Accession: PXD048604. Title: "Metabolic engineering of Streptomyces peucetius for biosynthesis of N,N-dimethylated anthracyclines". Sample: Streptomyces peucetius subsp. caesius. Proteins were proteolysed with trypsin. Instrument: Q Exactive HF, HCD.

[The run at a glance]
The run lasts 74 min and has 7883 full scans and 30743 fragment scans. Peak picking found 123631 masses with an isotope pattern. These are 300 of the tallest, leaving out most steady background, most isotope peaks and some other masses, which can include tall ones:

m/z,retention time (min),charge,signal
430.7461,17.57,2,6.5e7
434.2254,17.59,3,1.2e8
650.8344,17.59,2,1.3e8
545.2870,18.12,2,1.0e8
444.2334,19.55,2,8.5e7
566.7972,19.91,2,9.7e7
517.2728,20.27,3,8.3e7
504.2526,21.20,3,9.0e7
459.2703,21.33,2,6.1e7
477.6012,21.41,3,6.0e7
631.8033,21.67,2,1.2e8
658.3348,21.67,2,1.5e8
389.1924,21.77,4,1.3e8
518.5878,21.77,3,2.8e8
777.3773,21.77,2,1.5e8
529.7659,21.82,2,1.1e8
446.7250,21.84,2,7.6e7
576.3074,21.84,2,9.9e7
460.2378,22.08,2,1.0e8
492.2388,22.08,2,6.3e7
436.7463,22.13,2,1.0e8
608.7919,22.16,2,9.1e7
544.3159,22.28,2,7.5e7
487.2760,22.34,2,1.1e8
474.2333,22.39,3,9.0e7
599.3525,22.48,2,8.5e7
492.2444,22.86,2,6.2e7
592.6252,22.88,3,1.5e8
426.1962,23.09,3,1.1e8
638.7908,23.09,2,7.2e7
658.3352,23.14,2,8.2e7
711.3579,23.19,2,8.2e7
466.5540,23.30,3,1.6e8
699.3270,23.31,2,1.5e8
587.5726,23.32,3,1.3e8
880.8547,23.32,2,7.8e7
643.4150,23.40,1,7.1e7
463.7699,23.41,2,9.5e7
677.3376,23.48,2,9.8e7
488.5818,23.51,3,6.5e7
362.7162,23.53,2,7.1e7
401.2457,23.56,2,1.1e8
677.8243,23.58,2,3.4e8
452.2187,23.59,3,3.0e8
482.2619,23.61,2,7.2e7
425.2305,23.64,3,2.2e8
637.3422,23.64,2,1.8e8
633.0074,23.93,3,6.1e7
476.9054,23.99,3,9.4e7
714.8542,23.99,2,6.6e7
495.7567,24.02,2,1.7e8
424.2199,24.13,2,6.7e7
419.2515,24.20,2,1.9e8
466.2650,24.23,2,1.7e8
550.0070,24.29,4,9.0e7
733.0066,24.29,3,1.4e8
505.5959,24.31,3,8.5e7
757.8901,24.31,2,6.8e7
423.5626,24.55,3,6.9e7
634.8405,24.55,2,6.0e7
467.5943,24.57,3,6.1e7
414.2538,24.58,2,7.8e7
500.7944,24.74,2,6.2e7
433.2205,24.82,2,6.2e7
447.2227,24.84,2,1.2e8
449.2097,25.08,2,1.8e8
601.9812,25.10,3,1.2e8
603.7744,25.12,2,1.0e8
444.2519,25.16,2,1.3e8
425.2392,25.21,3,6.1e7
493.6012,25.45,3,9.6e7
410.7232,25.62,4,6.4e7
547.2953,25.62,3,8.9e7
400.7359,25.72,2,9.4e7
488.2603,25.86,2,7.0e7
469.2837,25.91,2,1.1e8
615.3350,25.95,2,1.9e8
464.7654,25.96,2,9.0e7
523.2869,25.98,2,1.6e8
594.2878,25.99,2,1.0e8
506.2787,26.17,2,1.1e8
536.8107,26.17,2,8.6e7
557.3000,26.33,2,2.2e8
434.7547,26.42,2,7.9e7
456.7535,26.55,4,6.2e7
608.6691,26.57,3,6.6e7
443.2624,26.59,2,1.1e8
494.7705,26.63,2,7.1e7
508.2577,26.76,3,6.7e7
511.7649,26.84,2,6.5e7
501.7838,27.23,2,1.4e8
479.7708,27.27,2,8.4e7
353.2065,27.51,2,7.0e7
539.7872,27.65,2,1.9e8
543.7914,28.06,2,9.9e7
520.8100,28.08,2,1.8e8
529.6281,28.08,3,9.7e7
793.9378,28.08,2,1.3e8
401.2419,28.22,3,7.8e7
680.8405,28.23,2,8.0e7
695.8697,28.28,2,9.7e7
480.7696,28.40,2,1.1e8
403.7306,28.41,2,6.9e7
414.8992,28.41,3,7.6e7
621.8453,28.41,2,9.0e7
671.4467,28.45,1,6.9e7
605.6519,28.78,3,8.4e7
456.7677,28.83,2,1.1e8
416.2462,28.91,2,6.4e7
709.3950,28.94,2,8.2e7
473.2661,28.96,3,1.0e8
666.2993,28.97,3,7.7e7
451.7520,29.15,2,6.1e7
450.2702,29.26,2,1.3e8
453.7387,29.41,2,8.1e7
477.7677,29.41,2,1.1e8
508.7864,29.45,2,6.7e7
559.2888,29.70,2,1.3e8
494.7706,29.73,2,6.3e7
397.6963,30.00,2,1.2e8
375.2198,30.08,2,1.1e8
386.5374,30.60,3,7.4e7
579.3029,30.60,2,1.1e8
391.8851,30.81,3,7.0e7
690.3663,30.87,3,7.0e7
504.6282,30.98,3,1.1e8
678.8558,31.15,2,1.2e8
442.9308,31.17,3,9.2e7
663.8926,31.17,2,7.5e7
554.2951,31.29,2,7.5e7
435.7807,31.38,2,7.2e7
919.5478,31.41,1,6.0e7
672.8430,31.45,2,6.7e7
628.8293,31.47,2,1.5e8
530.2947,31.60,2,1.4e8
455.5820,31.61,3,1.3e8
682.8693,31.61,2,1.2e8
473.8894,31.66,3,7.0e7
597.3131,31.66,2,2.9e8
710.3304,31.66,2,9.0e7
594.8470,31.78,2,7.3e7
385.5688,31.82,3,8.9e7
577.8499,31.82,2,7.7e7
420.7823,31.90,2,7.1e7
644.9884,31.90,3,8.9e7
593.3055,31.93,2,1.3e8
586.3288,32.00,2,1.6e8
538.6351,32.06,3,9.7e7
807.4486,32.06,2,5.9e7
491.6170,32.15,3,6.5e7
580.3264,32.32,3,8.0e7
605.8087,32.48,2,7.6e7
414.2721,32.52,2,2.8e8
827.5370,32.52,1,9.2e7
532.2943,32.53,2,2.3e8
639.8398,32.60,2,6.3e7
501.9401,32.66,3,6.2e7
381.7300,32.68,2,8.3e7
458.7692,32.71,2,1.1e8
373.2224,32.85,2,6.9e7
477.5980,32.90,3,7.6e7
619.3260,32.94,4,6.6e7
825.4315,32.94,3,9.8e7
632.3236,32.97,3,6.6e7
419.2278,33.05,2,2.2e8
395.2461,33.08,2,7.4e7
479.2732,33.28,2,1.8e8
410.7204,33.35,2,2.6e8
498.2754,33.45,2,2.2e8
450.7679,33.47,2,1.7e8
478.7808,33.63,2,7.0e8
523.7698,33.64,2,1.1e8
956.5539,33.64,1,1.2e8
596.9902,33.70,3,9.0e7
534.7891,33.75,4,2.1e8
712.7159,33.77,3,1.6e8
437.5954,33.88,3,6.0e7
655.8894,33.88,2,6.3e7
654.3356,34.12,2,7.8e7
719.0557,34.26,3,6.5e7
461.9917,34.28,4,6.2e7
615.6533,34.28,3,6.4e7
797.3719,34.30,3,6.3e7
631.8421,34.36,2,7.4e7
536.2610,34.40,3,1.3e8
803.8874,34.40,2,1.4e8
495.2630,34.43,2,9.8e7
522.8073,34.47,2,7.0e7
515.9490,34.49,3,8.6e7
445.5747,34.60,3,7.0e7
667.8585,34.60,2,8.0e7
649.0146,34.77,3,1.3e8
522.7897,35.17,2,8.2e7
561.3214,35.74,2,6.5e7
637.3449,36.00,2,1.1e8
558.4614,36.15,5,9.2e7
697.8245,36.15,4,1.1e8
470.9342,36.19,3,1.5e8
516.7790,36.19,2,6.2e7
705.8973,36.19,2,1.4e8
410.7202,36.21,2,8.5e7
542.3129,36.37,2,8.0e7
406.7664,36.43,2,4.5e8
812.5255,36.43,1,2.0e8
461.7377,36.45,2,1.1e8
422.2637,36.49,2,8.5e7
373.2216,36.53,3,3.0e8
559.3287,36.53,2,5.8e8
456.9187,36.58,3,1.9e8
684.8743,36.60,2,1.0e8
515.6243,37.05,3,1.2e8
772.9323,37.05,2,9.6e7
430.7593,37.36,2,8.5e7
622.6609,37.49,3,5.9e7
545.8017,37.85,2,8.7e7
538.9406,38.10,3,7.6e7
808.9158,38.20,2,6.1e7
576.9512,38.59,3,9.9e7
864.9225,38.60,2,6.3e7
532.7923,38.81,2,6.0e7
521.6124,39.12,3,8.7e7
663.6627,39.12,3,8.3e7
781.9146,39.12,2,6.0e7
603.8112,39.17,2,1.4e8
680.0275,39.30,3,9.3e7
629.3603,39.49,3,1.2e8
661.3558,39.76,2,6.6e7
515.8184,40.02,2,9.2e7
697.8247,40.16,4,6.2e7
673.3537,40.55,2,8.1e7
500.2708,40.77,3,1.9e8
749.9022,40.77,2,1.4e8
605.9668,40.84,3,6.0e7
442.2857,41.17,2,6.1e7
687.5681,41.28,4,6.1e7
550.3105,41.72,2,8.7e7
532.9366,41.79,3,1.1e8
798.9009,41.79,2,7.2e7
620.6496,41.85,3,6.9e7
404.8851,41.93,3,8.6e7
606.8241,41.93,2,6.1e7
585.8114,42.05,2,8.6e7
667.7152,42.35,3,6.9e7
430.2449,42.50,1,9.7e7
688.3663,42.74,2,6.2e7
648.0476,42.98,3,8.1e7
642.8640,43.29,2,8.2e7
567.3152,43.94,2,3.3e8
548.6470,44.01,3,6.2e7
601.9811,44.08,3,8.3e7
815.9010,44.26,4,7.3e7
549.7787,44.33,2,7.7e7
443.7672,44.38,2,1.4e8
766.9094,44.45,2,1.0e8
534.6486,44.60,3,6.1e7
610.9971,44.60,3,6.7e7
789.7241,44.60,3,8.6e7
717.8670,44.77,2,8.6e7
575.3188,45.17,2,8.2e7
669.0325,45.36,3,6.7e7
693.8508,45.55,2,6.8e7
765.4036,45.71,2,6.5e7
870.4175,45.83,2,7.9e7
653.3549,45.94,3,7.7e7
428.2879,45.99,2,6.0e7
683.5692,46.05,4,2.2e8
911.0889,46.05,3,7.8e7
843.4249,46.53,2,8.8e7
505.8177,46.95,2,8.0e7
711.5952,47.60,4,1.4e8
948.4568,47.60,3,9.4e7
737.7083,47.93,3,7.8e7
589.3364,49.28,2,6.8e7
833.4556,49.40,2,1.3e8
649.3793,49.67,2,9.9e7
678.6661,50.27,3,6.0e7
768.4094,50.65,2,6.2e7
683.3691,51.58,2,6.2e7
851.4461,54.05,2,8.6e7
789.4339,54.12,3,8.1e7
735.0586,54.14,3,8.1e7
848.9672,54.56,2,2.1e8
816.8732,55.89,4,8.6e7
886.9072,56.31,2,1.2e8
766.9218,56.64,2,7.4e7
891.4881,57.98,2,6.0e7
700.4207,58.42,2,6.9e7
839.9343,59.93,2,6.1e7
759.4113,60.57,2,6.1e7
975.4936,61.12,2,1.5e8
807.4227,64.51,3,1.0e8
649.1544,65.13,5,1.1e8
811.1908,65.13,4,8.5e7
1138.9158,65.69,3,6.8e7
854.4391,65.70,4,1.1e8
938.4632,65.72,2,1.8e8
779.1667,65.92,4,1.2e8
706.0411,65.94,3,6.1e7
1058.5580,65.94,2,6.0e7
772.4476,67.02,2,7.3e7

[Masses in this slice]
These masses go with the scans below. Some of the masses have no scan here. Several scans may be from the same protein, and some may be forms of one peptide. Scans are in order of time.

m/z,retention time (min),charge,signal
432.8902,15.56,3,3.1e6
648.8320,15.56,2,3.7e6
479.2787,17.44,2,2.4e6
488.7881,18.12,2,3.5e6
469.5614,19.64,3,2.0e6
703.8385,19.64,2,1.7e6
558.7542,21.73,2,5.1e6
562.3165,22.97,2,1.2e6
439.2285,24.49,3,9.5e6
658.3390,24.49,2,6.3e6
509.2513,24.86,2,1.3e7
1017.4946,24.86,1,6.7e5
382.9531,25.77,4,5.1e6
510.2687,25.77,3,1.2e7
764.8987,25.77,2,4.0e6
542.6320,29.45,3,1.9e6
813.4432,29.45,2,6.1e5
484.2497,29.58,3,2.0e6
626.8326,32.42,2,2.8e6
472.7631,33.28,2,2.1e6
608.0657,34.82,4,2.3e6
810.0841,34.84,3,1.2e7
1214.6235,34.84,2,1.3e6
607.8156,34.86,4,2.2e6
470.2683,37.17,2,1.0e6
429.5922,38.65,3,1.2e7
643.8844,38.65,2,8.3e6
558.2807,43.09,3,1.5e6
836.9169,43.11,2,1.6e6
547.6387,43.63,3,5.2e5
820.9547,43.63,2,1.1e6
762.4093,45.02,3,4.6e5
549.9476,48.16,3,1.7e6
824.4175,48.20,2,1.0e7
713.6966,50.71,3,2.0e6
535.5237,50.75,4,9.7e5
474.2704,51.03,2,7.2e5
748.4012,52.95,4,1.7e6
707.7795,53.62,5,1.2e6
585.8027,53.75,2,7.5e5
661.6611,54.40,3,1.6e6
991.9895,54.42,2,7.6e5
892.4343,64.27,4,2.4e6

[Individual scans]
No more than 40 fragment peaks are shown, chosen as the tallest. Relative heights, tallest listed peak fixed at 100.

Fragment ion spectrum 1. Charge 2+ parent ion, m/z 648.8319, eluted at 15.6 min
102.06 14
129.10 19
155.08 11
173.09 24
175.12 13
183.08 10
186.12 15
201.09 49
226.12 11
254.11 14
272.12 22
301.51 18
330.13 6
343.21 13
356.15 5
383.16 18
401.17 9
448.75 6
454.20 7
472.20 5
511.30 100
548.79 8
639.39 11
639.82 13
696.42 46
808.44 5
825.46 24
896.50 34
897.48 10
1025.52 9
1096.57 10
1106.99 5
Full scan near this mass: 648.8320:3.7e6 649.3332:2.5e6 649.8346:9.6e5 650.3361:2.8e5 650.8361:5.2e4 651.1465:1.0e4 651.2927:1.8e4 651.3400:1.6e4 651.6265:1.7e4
Assignments:
175.12 y1 +R
343.21 y3 +PA
511.30 y5 +PA
639.39 y6 +K
696.42 y7 +G
825.46 y8 +E
896.50 y9 +A
448.75 y9++
1025.52 y10 +E
1096.57 y11 +A
548.79 y11++
201.09 b2 +EA
272.12 b3 +A
401.17 b4 +E
472.20 b5 +A
808.44 y8-NH3
183.08 b2-H2O
254.11 b3-H2O
383.16 b4-H2O
454.20 b5-H2O
102.06 a1
173.09 a2
639.82 precursor-H2O++
186.12 internal GK
330.13 internal EAE
Interpretation: EAAEAEGKPAPAR
Match probability: 99%
Source protein: Transcription termination/antitermination protein NusG (nusG, A0ABY6IDK1)

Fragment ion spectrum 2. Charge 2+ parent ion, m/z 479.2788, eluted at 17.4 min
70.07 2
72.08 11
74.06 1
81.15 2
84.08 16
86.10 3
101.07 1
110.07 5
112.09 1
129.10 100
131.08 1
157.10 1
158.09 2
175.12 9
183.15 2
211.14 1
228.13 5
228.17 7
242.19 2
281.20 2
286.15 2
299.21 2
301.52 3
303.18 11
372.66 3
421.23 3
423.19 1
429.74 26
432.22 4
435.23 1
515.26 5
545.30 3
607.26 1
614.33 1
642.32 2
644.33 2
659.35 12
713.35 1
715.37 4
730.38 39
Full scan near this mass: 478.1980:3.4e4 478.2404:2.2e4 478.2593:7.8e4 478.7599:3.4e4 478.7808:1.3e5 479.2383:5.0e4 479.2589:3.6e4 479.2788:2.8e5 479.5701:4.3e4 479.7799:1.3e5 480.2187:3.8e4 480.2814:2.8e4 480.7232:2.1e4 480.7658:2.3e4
Assignments:
175.12 y1 +R
303.18 y2 +Q
432.22 y3 +E
545.30 y4 +L
659.35 y5 +N
730.38 y6 +A
429.74 y7++ +K
228.17 b2 +VK
299.21 b3 +A
158.09 y1-NH3
286.15 y2-NH3
642.32 y5-NH3
713.35 y6-NH3
421.23 y7-NH3++
211.14 b2-NH3
281.20 b3-H2O
228.13 internal NL
72.08 immonium V
84.08 immonium K-NH3
86.10 immonium L/I
101.07 immonium Q
112.09 immonium R-NH3
Interpretation: VKANLEQR
Match probability: 99%
Source protein: Transcription termination/antitermination protein NusG (nusG, A0ABY6IDK1)

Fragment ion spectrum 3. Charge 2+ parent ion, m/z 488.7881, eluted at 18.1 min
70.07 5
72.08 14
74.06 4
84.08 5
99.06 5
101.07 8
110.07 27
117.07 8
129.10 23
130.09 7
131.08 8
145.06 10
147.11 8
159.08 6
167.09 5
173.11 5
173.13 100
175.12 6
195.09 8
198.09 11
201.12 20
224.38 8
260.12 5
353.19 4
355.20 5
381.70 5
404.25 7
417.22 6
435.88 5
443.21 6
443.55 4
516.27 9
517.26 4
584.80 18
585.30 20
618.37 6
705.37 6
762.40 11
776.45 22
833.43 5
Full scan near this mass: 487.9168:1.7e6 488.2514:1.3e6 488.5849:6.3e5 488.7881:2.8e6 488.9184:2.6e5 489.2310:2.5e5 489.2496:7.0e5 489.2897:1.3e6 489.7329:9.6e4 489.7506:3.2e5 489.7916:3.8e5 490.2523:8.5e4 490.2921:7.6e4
Assignments:
147.11 y1 +K
404.25 y3 +KE
776.45 y7
201.12 b2 +TV
129.10 y1-H2O
130.09 y1-NH3
74.06 a1
173.13 a2
131.08 internal SA-CO
159.08 internal SA
260.12 internal SAT
72.08 immonium V
84.08 immonium K-NH3
Interpretation: TVSATIKEK
Match probability: 99%

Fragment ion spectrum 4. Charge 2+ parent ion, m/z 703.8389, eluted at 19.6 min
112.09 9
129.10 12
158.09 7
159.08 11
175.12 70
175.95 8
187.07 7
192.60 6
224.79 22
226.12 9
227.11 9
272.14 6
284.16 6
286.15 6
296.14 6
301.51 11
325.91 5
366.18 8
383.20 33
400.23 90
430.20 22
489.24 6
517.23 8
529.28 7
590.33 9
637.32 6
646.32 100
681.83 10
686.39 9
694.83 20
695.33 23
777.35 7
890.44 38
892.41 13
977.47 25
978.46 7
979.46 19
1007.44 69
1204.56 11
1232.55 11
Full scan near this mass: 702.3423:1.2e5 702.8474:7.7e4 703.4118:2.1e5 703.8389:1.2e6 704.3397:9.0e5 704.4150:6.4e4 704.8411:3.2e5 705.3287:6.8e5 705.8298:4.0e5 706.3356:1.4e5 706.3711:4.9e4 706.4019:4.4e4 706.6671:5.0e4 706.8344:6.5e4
Assignments:
175.12 y1 +R
400.23 y3 +PQ
890.44 y7
977.47 y8 +S
489.24 y8++
646.32 y11++ +ASR
187.07 b2 +DA
430.20 b4 +SR
517.23 b5 +S
777.35 b7 +PY
1007.44 b9 +TE
1232.55 b11 +PQ
158.09 y1-NH3
286.15 y2-NH3
383.20 y3-NH3
637.32 y11-H2O++
159.08 a2
1204.56 a11
694.83 precursor-H2O++
695.33 precursor-NH3++
226.12 internal PQ
112.09 immonium R-NH3
Interpretation: DASRSPYTEPQR
Match probability: 99%

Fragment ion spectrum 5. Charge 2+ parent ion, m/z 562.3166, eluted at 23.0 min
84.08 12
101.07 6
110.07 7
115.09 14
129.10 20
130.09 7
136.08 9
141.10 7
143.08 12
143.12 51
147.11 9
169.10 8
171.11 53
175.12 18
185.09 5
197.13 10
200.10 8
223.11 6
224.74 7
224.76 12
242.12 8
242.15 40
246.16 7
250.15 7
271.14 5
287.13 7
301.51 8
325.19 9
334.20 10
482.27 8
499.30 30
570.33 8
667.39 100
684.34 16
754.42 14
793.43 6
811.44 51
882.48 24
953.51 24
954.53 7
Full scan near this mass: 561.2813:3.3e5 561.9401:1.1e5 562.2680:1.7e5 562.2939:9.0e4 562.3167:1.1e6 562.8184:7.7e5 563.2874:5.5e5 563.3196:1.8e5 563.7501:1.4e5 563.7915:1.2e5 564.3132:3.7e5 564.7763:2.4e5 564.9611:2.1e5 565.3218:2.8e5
Assignments:
175.12 y1 +R
246.16 y2 +A
499.30 y5 +PGV
570.33 y6 +A
667.39 y7 +P
334.20 y7++
754.42 y8 +S
811.44 y9 +G
882.48 y10 +A
953.51 y11 +A
171.11 b2 +AV
242.15 b3 +A
482.27 y5-NH3
793.43 y9-H2O
143.12 a2
115.09 internal AA-CO
141.10 internal PA-CO
143.08 internal AA
169.10 internal PA
185.09 internal SP
200.10 internal AAG
287.13 internal AAGS
325.19 internal APGV
Interpretation: AVAAGSPAPGVAR
Match probability: 99%

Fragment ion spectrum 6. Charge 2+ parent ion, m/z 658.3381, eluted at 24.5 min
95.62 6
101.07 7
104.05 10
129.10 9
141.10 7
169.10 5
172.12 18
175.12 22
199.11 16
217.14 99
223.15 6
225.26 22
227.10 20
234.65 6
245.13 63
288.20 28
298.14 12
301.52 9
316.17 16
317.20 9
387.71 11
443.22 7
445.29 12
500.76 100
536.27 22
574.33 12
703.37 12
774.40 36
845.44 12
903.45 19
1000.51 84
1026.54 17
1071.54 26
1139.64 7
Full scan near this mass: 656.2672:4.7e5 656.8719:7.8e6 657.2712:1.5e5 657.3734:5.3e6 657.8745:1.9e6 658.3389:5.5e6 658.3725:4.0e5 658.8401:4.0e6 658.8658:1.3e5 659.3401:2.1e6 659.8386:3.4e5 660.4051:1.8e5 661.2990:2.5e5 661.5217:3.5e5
Assignments:
175.12 y1 +R
317.20 y3 +AA
445.29 y4 +K
574.33 y5 +E
703.37 y6 +E
774.40 y7 +A
387.71 y7++
903.45 y8 +E
1000.51 y9 +P
500.76 y9++
1071.54 y10 +A
536.27 y10++
245.13 b2 +ML
316.17 b3 +A
443.22 y8-H2O++
217.14 a2
141.10 internal AP-CO
169.10 internal AP
199.11 internal PE-CO
227.10 internal PE
298.14 internal APE
104.05 immonium M
Interpretation: MLAPEAEEKAAR
Match probability: 99%
Source protein: Transcription termination/antitermination protein NusG (nusG, A0ABY6IDK1)

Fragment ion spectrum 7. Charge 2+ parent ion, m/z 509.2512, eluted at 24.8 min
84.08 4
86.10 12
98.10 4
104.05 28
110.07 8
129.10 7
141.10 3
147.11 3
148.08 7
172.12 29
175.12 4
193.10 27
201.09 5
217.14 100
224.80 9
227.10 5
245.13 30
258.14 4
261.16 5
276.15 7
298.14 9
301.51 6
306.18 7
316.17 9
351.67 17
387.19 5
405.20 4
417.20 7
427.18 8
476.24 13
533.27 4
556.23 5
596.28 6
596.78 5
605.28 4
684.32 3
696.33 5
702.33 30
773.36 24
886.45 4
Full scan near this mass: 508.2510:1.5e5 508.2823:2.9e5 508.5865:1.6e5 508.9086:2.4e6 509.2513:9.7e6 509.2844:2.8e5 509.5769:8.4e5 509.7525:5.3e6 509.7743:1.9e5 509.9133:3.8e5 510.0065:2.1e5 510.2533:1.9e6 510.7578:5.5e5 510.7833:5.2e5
Compared with scan 6, this peptide measures about 298.17 Da lighter. The peaks in common include that scan's b2 and b3. Moved by the same mass: scan 6's y4 to 147.11 (y1 here), y5 to 276.15 (y2 here), y6 to 405.20 (y3 here), y7 to 476.24 (y4 here), y8 to 605.28 (y5 here).
Assignments:
147.11 y1 +K
276.15 y2 +E
405.20 y3 +E
476.24 y4 +A
605.28 y5 +E
702.33 y6 +P
351.67 y6++
773.36 y7 +A
387.19 y7++
886.45 y8 +L
245.13 b2 +ML
316.17 b3 +A
129.10 y1-H2O
258.14 y2-H2O
684.32 y6-H2O
217.14 a2
201.09 internal EA
227.10 internal PE
298.14 internal APE
427.18 internal PEAE
556.23 internal PEAEE
84.08 immonium K-NH3
86.10 immonium L/I
104.05 immonium M
Interpretation: MLAPEAEEK
Match probability: 99%
Source protein: Transcription termination/antitermination protein NusG (nusG, A0ABY6IDK1)

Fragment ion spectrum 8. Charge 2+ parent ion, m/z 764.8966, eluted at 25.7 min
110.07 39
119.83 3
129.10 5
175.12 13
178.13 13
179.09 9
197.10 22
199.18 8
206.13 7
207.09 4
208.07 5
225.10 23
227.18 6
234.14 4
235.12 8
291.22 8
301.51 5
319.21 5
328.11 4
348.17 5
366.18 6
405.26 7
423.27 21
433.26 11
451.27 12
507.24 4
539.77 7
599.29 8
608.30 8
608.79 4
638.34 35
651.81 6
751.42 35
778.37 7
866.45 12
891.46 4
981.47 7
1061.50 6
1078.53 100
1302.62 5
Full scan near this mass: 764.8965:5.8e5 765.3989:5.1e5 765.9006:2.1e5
Assignments:
175.12 y1 +R
638.34 y5
751.42 y6 +I
866.45 y7 +D
1078.53 y9 +PD
539.77 y9++
608.30 y10++ +H
1302.62 y11 +S
651.81 y11++
227.18 b2 +LL
451.27 b4 +SH
778.37 b7 +PDD
891.46 b8 +I
1061.50 y9-NH3
599.29 y10-H2O++
433.26 b4-H2O
199.18 a2
423.27 a4
197.10 internal SH-CO
207.09 internal SH-H2O
225.10 internal SH
235.12 internal HP
328.11 internal PDD
110.07 immonium H
Interpretation: LLSHPDDIPHTQR
Match probability: 99%

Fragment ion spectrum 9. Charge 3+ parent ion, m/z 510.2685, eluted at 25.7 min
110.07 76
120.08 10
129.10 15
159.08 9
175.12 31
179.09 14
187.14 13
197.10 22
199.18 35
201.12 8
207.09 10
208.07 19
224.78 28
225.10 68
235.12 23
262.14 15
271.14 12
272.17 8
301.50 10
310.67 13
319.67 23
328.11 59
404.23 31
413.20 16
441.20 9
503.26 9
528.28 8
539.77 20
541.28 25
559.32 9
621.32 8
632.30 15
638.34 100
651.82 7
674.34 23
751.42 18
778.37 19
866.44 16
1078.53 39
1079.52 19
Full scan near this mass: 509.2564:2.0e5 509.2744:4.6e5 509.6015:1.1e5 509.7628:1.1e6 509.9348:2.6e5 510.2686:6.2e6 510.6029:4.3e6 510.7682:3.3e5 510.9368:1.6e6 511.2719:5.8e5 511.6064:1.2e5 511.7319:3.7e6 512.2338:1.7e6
The same neutral mass as scan 8, at another charge and at about the same time. The peaks in common include that scan's b7, y1, y5, y6, y7, y9, y9++ and y11++.
Assignments:
175.12 y1 +R
404.23 y3 +TQ
541.28 y4 +H
271.14 y4++
638.34 y5 +P
319.67 y5++
751.42 y6 +I
866.44 y7 +D
1078.53 y9 +PD
539.77 y9++
651.82 y11++ +SH
778.37 b7
262.14 y4-H2O++
310.67 y5-H2O++
199.18 a2
197.10 internal SH-CO
201.12 internal LS
207.09 internal SH-H2O
225.10 internal SH
235.12 internal HP
328.11 internal PDD
441.20 internal PDDI
110.07 immonium H
Interpretation: LLSHPDDIPHTQR
Match probability: 99%

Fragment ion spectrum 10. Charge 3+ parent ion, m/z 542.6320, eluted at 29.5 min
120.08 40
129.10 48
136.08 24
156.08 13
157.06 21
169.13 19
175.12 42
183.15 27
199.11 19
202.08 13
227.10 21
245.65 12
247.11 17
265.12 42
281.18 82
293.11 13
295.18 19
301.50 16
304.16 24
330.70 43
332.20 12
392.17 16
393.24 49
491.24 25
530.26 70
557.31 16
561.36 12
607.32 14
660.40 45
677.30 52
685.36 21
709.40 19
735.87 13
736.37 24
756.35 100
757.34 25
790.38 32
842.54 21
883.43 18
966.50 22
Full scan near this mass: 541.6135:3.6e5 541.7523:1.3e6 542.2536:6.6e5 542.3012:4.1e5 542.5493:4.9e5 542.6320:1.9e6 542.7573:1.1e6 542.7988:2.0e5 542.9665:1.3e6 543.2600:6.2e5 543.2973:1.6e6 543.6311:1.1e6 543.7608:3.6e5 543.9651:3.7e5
Assignments:
175.12 y1 +R
304.16 y2 +E
530.26 y4 +PE
756.35 y6 +PE
966.50 y8 +PL
393.24 b3 +RVH
245.65 b4++ +P
295.18 b5++ +V
660.40 b6 +A
330.70 b6++
120.08 b2-NH3++
199.11 internal PE-CO
227.10 internal PE
Interpretation: RVHPVAPLPEPEER
Match probability: 99%

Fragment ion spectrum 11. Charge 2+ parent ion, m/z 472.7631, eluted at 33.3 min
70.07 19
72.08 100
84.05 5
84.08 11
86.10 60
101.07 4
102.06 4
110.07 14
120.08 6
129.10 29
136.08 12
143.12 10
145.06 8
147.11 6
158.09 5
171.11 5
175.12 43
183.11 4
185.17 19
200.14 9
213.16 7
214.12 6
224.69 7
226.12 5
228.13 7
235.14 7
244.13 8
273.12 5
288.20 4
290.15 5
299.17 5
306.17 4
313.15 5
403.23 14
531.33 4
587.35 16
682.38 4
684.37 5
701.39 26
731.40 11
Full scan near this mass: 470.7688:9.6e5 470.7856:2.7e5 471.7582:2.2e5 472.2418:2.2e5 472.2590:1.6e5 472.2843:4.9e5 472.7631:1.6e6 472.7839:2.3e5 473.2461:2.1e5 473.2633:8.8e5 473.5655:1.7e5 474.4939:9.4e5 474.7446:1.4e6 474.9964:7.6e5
Assignments:
175.12 y1 +R
290.15 y2 +D
403.23 y3 +I
587.35 y5 +LA
701.39 y6 +N
145.06 b2 +SG
244.13 b3 +V
158.09 y1-NH3
273.12 y2-NH3
684.37 y6-NH3
226.12 b3-H2O
200.14 internal NL-CO
214.12 internal VN
228.13 internal NL
299.17 internal NLA
72.08 immonium V
86.10 immonium L/I
Interpretation: SGVNLAIDR
Match probability: 99%

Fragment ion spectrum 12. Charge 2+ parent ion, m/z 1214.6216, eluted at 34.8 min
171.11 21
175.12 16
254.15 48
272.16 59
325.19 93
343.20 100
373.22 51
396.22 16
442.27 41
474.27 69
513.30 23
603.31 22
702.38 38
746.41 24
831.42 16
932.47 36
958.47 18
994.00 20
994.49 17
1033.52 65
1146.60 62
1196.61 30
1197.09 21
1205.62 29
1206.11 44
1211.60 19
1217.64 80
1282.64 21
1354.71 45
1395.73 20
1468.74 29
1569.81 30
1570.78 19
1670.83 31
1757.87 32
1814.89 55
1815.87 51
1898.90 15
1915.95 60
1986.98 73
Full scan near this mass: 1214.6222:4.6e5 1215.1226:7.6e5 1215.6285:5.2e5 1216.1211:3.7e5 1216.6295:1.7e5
Assignments:
175.12 y1 +R
373.22 y3 +PT
474.27 y4 +T
603.31 y5 +E
702.38 y6 +V
831.42 y7 +E
932.47 y8 +T
1033.52 y9 +T
1146.60 y10 +L
1217.64 y11 +A
1354.71 y12 +H
1468.74 y13 +N
1569.81 y14 +T
1670.83 y15 +T
1757.87 y16 +S
1814.89 y17 +G
1915.95 y18 +T
958.47 y18++
1986.98 y19 +A
994.00 y19++
171.11 b2 +AV
272.16 b3 +T
343.20 b4 +A
442.27 b5 +V
513.30 b6 +A
1211.60 b13
1282.64 b14 +A
1395.73 b15 +L
1898.90 y18-NH3
254.15 b3-H2O
325.19 b4-H2O
1205.62 precursor-H2O++
1206.11 precursor-NH3++
Interpretation: AVTAVATGSTTNHALTTEVETPTR
Match probability: 99%

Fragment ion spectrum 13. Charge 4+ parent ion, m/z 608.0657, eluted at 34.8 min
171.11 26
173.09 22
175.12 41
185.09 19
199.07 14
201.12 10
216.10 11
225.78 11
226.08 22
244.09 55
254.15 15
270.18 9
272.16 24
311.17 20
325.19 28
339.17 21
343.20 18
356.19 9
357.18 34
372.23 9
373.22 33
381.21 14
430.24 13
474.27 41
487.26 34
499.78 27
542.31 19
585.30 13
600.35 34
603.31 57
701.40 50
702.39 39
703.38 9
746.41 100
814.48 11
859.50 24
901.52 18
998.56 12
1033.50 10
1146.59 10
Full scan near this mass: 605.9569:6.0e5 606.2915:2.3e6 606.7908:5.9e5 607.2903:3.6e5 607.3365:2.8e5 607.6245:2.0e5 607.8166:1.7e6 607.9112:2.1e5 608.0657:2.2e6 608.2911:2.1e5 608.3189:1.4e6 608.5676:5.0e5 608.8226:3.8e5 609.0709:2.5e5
Assignments:
175.12 y1 +R
373.22 y3 +PT
474.27 y4 +T
603.31 y5 +E
702.39 y6 +V
1033.50 y9 +TTE
1146.59 y10 +L
171.11 b2 +AV
272.16 b3 +T
343.20 b4 +A
356.19 y3-NH3
585.30 y5-H2O
254.15 b3-H2O
325.19 b4-H2O
Interpretation: AVTAVATGSTTNHALTTEVETPTR picked at isotope +1
Match probability: 90%

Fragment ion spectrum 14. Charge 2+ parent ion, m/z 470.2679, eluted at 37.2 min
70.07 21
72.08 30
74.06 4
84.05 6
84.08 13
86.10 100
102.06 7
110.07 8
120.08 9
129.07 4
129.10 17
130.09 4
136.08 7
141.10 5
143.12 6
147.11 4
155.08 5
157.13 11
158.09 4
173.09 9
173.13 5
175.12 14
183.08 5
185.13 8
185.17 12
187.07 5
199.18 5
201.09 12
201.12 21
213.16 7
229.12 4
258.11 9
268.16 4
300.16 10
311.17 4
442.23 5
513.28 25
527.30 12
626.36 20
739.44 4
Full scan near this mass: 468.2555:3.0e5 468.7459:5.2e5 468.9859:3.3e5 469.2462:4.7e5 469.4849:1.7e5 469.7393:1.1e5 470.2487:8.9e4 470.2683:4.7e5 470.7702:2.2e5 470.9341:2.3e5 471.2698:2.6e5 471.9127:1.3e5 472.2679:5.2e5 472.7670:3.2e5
Assignments:
175.12 y1 +R
527.30 y5
185.13 b2 +AL
300.16 b3 +D
158.09 y1-NH3
157.13 a2
268.16 internal LPG
70.07 immonium P
74.06 immonium T
86.10 immonium L/I
Interpretation: ALDLPGTPR
Match probability: 95%

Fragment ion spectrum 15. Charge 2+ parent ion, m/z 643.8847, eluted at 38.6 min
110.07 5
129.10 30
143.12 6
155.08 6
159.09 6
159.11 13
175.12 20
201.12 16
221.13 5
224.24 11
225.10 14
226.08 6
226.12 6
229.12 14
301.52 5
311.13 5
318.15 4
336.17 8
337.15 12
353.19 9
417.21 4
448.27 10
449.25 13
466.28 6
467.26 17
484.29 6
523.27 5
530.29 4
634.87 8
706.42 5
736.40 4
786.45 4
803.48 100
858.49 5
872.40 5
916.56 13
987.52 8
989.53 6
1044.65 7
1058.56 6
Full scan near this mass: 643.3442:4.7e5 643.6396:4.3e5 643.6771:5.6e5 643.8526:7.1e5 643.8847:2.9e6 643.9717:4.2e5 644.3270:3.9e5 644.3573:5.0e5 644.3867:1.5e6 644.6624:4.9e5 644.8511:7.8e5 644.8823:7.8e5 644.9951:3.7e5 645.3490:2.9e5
Assignments:
175.12 y1 +R
706.42 y6
803.48 y7 +P
916.56 y8 +L
1044.65 y9 +K
484.29 b4
786.45 y7-NH3
225.10 b2-H2O
226.08 b2-NH3
353.19 b3-H2O
466.28 b4-H2O
467.26 b4-NH3
634.87 precursor-H2O++
155.08 internal PG
318.15 internal PGY
417.21 internal PGYV
530.29 internal PGYVL
Interpretation: QNKLPGYVLVR
Match probability: 99%
Source protein: Transcription termination/antitermination protein NusG (nusG, A0ABY6IDK1)

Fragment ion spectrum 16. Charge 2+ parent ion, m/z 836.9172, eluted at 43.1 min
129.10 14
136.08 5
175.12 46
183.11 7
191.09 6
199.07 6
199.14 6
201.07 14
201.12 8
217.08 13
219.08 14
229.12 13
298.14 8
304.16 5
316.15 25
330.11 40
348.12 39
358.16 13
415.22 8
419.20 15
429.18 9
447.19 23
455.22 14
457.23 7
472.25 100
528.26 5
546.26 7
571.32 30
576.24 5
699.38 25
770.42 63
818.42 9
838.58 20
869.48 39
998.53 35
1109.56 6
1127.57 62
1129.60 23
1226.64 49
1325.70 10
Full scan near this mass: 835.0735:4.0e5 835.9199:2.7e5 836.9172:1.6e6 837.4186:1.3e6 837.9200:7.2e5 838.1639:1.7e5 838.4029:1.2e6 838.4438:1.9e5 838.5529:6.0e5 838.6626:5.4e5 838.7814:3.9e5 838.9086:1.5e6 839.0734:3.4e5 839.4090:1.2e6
Assignments:
175.12 y1 +R
304.16 y2 +E
472.25 y4 +PA
571.32 y5 +V
699.38 y6 +Q
770.42 y7 +A
869.48 y8 +V
998.53 y9 +E
1127.57 y10 +E
1226.64 y11 +V
1325.70 y12 +V
219.08 b2 +MS
348.12 b3 +E
447.19 b4 +V
546.26 b5 +V
455.22 y4-NH3
1109.56 y10-H2O
201.07 b2-H2O
330.11 b3-H2O
429.18 b4-H2O
191.09 a2
419.20 a4
199.07 internal SE-H2O
199.14 internal VV
201.12 internal EV-CO
217.08 internal SE
229.12 internal EV
298.14 internal PAE
316.15 internal SEV
358.16 internal VEE
415.22 internal SEVV
457.23 internal EVVE
Interpretation: MSEVVEEVAQVPAER
Match probability: 99%

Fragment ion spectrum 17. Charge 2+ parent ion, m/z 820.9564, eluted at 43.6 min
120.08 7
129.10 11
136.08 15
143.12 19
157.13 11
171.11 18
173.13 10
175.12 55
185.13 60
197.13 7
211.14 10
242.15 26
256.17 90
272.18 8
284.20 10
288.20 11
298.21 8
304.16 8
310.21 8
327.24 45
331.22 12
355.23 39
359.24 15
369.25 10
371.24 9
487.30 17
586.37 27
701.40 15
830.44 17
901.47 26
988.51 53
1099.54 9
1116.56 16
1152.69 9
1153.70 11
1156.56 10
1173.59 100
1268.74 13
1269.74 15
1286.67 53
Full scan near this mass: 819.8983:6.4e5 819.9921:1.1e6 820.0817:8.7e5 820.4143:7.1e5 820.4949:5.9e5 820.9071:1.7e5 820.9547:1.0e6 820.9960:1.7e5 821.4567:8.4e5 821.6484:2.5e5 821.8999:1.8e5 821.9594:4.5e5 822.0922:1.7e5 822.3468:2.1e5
Assignments:
175.12 y1 +R
288.20 y2 +I
359.24 y3 +A
586.37 y5 +QV
701.40 y6 +D
830.44 y7 +E
901.47 y8 +A
988.51 y9 +S
1116.56 y10 +Q
1173.59 y11 +G
1286.67 y12 +L
185.13 b2 +LA
256.17 b3 +A
355.23 b4 +V
1099.54 y10-NH3
1156.56 y11-NH3
157.13 a2
327.24 a4
143.12 internal AV-CO
171.11 internal AV
242.15 internal AAV
284.20 internal AVL
Interpretation: LAAVLGQSAEDQVAIR
Match probability: 99%

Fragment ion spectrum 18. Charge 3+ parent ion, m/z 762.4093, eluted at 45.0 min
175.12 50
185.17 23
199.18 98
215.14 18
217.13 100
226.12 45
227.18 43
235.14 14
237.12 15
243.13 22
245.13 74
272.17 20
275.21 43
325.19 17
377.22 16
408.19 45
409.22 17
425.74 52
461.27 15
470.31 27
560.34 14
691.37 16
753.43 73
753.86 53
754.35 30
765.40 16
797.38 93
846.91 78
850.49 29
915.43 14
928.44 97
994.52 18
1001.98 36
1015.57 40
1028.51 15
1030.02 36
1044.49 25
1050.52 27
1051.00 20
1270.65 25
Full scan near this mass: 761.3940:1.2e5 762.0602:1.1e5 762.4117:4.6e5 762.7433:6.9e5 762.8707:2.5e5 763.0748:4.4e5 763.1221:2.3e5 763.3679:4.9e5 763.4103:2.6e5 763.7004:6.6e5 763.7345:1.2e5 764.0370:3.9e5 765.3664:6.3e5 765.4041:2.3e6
Assignments:
275.21 y2 +KK
461.27 y4 +AD
560.34 y5 +V
691.37 y6 +M
1015.57 y10
1030.02 y18++
227.18 b2 +II
1028.51 b8
1270.65 b10 +LE
199.18 a2
226.12 internal PGA
325.19 internal PGAV
Interpretation: IIEQC[Carbamidomethyl]LDRLEPGAVMVADKK
Match probability: 90%

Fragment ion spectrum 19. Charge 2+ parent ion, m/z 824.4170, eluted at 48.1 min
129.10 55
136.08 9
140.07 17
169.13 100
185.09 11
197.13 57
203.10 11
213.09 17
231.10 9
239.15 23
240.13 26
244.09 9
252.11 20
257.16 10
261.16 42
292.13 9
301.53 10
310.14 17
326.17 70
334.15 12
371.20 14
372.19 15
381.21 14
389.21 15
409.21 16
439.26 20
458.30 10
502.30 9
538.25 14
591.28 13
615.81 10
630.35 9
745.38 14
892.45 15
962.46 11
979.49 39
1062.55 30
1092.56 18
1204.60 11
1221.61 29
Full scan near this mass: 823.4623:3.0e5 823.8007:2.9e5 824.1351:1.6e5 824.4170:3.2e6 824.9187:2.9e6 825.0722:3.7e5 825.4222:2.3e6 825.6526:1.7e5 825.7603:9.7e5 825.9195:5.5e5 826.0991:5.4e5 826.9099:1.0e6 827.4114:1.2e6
Assignments:
261.16 y2 +KN
389.21 y3 +Q
502.30 y4 +I
630.35 y5 +Q
745.38 y6 +D
892.45 y7 +F
979.49 y8 +S
1092.56 y9 +L
1221.61 y10 +E
231.10 b2 +ET
371.20 y3-H2O
372.19 y3-NH3
962.46 y8-NH3
1204.60 y10-NH3
213.09 b2-H2O
310.14 b3-H2O
409.21 b4-H2O
538.25 b5-H2O
203.10 a2
326.17 internal PVE
439.26 internal PVEL
Interpretation: ETPVELSFDQIQKN
Match probability: 99%
Source protein: Transcription termination/antitermination protein NusG (nusG, A0ABY6IDK1)

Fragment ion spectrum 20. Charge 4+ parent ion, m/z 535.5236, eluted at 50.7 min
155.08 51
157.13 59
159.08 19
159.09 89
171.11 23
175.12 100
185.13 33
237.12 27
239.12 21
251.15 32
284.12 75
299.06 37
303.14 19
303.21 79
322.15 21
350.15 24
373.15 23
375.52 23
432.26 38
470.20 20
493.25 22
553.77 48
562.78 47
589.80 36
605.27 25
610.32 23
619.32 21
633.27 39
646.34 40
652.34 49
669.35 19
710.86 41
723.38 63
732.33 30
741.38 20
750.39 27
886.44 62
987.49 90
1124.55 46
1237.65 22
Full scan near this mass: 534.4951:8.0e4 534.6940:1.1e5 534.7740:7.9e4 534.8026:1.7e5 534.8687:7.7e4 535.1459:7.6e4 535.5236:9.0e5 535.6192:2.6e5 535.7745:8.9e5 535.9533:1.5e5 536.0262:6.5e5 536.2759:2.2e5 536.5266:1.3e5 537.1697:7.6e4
Assignments:
175.12 y1 +R
303.21 y2 +K
432.26 y3 +E
652.34 y5 +GY
723.38 y6 +A
886.44 y7 +Y
987.49 y8 +T
1124.55 y9 +H
562.78 y9++
375.52 y9+++
619.32 y10++ +I
750.39 y12++ +YV
171.11 b2 +GL
553.77 y9-H2O++
610.32 y10-H2O++
741.38 y12-H2O++
155.08 internal PG
239.12 internal HT
251.15 internal IH
284.12 internal PGE
322.15 internal WY-CO
350.15 internal WY
373.15 internal GEW
470.20 internal PGEW
633.27 internal PGEWY
732.33 internal PGEWYV
159.09 immonium W
Interpretation: GLPGEWYVIHTYAGYEKR
Match probability: 99%
Source protein: Transcription termination/antitermination protein NusG (nusG, A0ABY6IDK1)

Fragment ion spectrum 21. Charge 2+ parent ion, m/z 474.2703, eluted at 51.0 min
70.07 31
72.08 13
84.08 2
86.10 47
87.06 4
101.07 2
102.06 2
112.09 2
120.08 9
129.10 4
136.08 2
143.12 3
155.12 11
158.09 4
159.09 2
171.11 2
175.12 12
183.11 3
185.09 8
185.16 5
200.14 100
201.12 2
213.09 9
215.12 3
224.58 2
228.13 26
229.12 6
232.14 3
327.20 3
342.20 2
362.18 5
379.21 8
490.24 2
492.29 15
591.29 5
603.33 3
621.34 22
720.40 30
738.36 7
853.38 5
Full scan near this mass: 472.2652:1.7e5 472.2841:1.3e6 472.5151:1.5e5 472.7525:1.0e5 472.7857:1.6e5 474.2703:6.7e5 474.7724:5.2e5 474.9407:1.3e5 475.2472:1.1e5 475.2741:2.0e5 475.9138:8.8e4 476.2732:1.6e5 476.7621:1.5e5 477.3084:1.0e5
Assignments:
175.12 y1 +R
232.14 y2 +G
379.21 y3 +F
492.29 y4 +I
621.34 y5 +E
720.40 y6 +V
228.13 b2 +[Carbamidomethyl]-GL
327.20 b3 +V
158.09 y1-NH3
215.12 y2-NH3
362.18 y3-NH3
603.33 y5-H2O
87.06 a1
200.14 a2
201.12 internal VE-CO
229.12 internal VE
342.20 internal LVE
72.08 immonium V
86.10 immonium L/I
102.06 immonium E
112.09 immonium R-NH3
120.08 immonium F
Interpretation: [Carbamidomethyl]-GLVEIFGR
Match probability: 70%
Source protein: Transcription termination/antitermination protein NusG (nusG, A0ABY6IDK1), if the peptide is right

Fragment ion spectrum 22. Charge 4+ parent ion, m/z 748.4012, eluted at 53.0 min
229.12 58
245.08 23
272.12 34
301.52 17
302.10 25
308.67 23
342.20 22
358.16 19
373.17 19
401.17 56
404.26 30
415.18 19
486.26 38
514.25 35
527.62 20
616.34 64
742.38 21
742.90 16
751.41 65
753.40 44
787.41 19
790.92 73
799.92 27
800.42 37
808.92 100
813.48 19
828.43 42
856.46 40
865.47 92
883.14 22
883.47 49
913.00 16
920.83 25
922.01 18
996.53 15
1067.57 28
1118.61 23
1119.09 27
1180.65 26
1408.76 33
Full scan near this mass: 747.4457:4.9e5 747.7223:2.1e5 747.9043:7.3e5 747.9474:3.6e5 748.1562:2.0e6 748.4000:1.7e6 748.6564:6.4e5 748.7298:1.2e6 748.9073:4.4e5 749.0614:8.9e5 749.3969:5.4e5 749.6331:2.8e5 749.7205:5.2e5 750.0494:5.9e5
Assignments:
404.26 y3 +TKR
616.34 y5 +PD
308.67 y5++
753.40 y6 +H
742.38 y13++
790.92 y14++ +P
527.62 y14+++
883.14 y25+++
920.83 y26+++ +L
229.12 b2 +DI
342.20 b3 +L
828.43 b8
1408.76 b14
1118.61 b22++
883.47 y25+++ 13C
Interpretation: DILAMGARPVAVVDPLRFGAADHPDTKR picked at isotope +2
Match probability: 85%
Other candidates: DIIAMGARPVAVVDPLRFGAADHPDTKR picked at isotope +2 5%

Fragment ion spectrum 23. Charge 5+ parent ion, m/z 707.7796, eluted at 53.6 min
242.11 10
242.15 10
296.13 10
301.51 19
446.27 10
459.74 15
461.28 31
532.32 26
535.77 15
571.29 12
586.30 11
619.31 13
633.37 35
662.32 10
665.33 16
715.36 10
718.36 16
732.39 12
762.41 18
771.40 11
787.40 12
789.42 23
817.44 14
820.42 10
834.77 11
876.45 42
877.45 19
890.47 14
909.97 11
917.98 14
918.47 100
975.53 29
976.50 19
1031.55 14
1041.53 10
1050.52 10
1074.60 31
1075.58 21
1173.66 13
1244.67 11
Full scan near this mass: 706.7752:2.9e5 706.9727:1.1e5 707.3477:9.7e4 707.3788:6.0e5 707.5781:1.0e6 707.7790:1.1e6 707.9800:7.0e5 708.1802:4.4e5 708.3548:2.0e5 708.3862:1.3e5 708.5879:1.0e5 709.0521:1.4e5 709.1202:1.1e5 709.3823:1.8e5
Assignments:
461.28 y4
532.32 y5 +A
633.37 y6 +T
762.41 y7 +E
876.45 y8 +N
975.53 y9 +V
1074.60 y10 +V
1173.66 y11 +V
917.98 y18++
834.77 y25+++
619.31 b5
732.39 b6 +L
789.42 b7 +G
918.47 b8 +E
459.74 b8++
1031.55 b9 +I
787.40 b23+++
820.42 b24+++ +V
890.47 a8
242.15 internal AAV
Interpretation: GYRIELGEISTALSAHPDVAHAAVVVNETAGTKR picked at isotope +2
Match probability: 90%

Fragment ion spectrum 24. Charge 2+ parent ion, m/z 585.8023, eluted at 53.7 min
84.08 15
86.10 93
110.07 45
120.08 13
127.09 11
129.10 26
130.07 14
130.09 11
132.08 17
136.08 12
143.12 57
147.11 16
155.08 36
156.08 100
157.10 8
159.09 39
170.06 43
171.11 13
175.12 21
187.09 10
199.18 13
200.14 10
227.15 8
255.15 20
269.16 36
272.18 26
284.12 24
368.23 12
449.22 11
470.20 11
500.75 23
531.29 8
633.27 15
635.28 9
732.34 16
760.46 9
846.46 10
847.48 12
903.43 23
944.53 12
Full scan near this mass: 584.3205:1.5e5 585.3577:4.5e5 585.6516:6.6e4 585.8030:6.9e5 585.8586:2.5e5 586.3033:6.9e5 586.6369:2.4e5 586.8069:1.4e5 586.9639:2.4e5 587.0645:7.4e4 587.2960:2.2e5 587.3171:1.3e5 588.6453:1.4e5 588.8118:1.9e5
Assignments:
156.08 y1 +H
269.16 y2 +I
368.23 y3 +V
531.29 y4 +Y
903.43 y7 +GEW
500.75 y8++ +P
171.11 b2 +GL
143.12 a2
127.09 internal PG-CO
155.08 internal PG
284.12 internal PGE
449.22 internal WYV
470.20 internal PGEW
633.27 internal PGEWY
86.10 immonium L/I
110.07 immonium H
136.08 immonium Y
159.09 immonium W
Interpretation: GLPGEWYVIH
Match probability: 99%
Source protein: Transcription termination/antitermination protein NusG (nusG, A0ABY6IDK1)

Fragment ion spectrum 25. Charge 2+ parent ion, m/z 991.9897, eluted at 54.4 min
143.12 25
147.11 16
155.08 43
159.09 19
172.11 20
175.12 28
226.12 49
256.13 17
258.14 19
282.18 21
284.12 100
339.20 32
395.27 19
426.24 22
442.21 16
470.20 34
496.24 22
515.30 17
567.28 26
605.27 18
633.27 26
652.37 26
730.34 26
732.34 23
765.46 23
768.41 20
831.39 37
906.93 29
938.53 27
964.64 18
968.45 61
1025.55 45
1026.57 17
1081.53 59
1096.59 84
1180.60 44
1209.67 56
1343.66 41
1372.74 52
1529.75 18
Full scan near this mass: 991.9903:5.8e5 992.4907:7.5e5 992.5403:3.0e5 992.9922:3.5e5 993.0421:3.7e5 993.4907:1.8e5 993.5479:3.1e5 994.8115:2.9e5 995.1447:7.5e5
Against scan 20, this peptide measures about 156.10 Da lighter. Moved by the same mass: scan 20's y2 to 147.11 (y1 here), y5 to 496.24 (y4 here), y6 to 567.28 (y5 here), y7 to 730.34 (y6 here), y8 to 831.39 (y7 here).
Assignments:
147.11 y1 +K
496.24 y4 +GYE
567.28 y5 +A
730.34 y6 +Y
831.39 y7 +T
968.45 y8 +H
1081.53 y9 +I
1180.60 y10 +V
1343.66 y11 +Y
1529.75 y12 +W
906.93 y15++ +PGE
258.14 y2-H2O
143.12 a2
284.12 internal PGE
470.20 internal PGEW
633.27 internal PGEWY
732.34 internal PGEWYV
159.09 immonium W
Interpretation: GLPGEWYVIHTYAGYEK
Match probability: 99%
Source protein: Transcription termination/antitermination protein NusG (nusG, A0ABY6IDK1)
Likely interfering peptide: SVSPQLYIASGISGAIQHR [z=2] - y1 175.12, y10 1025.55, y11 1096.59, y12 1209.67, y13 1372.74

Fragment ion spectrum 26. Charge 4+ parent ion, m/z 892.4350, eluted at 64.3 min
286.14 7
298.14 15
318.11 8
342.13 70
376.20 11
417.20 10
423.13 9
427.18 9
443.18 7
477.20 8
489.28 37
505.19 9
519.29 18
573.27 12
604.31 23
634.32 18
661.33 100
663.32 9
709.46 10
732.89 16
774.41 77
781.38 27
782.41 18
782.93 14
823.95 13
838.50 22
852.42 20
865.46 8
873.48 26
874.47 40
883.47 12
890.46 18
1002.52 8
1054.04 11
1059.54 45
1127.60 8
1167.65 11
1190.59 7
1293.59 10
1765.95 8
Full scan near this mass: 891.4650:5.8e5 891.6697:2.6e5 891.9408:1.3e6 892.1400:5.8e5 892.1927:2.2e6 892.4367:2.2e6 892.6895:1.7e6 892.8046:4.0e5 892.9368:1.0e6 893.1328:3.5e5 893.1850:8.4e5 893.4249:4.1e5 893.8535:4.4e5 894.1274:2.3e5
Assignments: -
Interpretation: no reliable match

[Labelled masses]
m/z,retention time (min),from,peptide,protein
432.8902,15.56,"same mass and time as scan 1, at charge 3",EAAEAEGKPAPAR,nusG
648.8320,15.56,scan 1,EAAEAEGKPAPAR,nusG
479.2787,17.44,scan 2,VKANLEQR,nusG
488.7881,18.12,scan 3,TVSATIKEK,-
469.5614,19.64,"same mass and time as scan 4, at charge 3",DASRSPYTEPQR,-
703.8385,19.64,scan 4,DASRSPYTEPQR,-
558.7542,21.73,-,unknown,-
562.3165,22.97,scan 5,AVAAGSPAPGVAR,-
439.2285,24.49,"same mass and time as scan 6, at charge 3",MLAPEAEEKAAR,nusG
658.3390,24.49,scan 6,MLAPEAEEKAAR,nusG
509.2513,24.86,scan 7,MLAPEAEEK,nusG
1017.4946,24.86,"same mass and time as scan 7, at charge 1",MLAPEAEEK,nusG
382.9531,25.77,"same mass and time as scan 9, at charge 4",LLSHPDDIPHTQR,-
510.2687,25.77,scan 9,LLSHPDDIPHTQR,-
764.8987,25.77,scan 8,LLSHPDDIPHTQR,-
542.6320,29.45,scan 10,RVHPVAPLPEPEER,-
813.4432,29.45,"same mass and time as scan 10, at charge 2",RVHPVAPLPEPEER,-
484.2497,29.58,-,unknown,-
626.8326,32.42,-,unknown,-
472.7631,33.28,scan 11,SGVNLAIDR,-
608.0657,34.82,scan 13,AVTAVATGSTTNHALTTEVETPTR picked at isotope +1,-
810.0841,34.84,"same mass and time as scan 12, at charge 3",AVTAVATGSTTNHALTTEVETPTR,-
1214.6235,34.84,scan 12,AVTAVATGSTTNHALTTEVETPTR,-
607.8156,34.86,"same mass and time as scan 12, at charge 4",AVTAVATGSTTNHALTTEVETPTR,-
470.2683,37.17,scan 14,ALDLPGTPR,-
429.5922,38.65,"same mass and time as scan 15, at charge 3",QNKLPGYVLVR,nusG
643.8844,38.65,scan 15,QNKLPGYVLVR,nusG
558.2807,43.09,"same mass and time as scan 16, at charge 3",MSEVVEEVAQVPAER,-
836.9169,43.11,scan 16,MSEVVEEVAQVPAER,-
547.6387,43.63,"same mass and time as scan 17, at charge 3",LAAVLGQSAEDQVAIR,-
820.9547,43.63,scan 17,LAAVLGQSAEDQVAIR,-
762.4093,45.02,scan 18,IIEQC[Carbamidomethyl]LDRLEPGAVMVADKK,-
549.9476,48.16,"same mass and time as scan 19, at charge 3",ETPVELSFDQIQKN,nusG
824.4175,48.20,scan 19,ETPVELSFDQIQKN,nusG
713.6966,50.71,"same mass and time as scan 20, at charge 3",GLPGEWYVIHTYAGYEKR,nusG
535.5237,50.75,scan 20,GLPGEWYVIHTYAGYEKR,nusG
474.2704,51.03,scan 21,[Carbamidomethyl]-GLVEIFGR (uncertain),"nusG, if the peptide is right"
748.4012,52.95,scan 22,DILAMGARPVAVVDPLRFGAADHPDTKR picked at isotope +2,-
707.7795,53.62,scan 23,GYRIELGEISTALSAHPDVAHAAVVVNETAGTKR picked at isotope +2,-
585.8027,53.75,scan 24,GLPGEWYVIH,nusG
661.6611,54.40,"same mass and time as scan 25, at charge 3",GLPGEWYVIHTYAGYEK,nusG
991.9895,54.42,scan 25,GLPGEWYVIHTYAGYEK,nusG
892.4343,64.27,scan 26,unknown,-

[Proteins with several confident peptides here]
- Scans 1, 2, 6, 7, 15, 19, 20, 24 and 25: 9 peptides of Transcription termination/antitermination protein NusG (nusG, A0ABY6IDK1). These scans cover residues 99-124, 157-167, 205-229 and 278-291 of its 291 residues. Scan 21 may belong here too.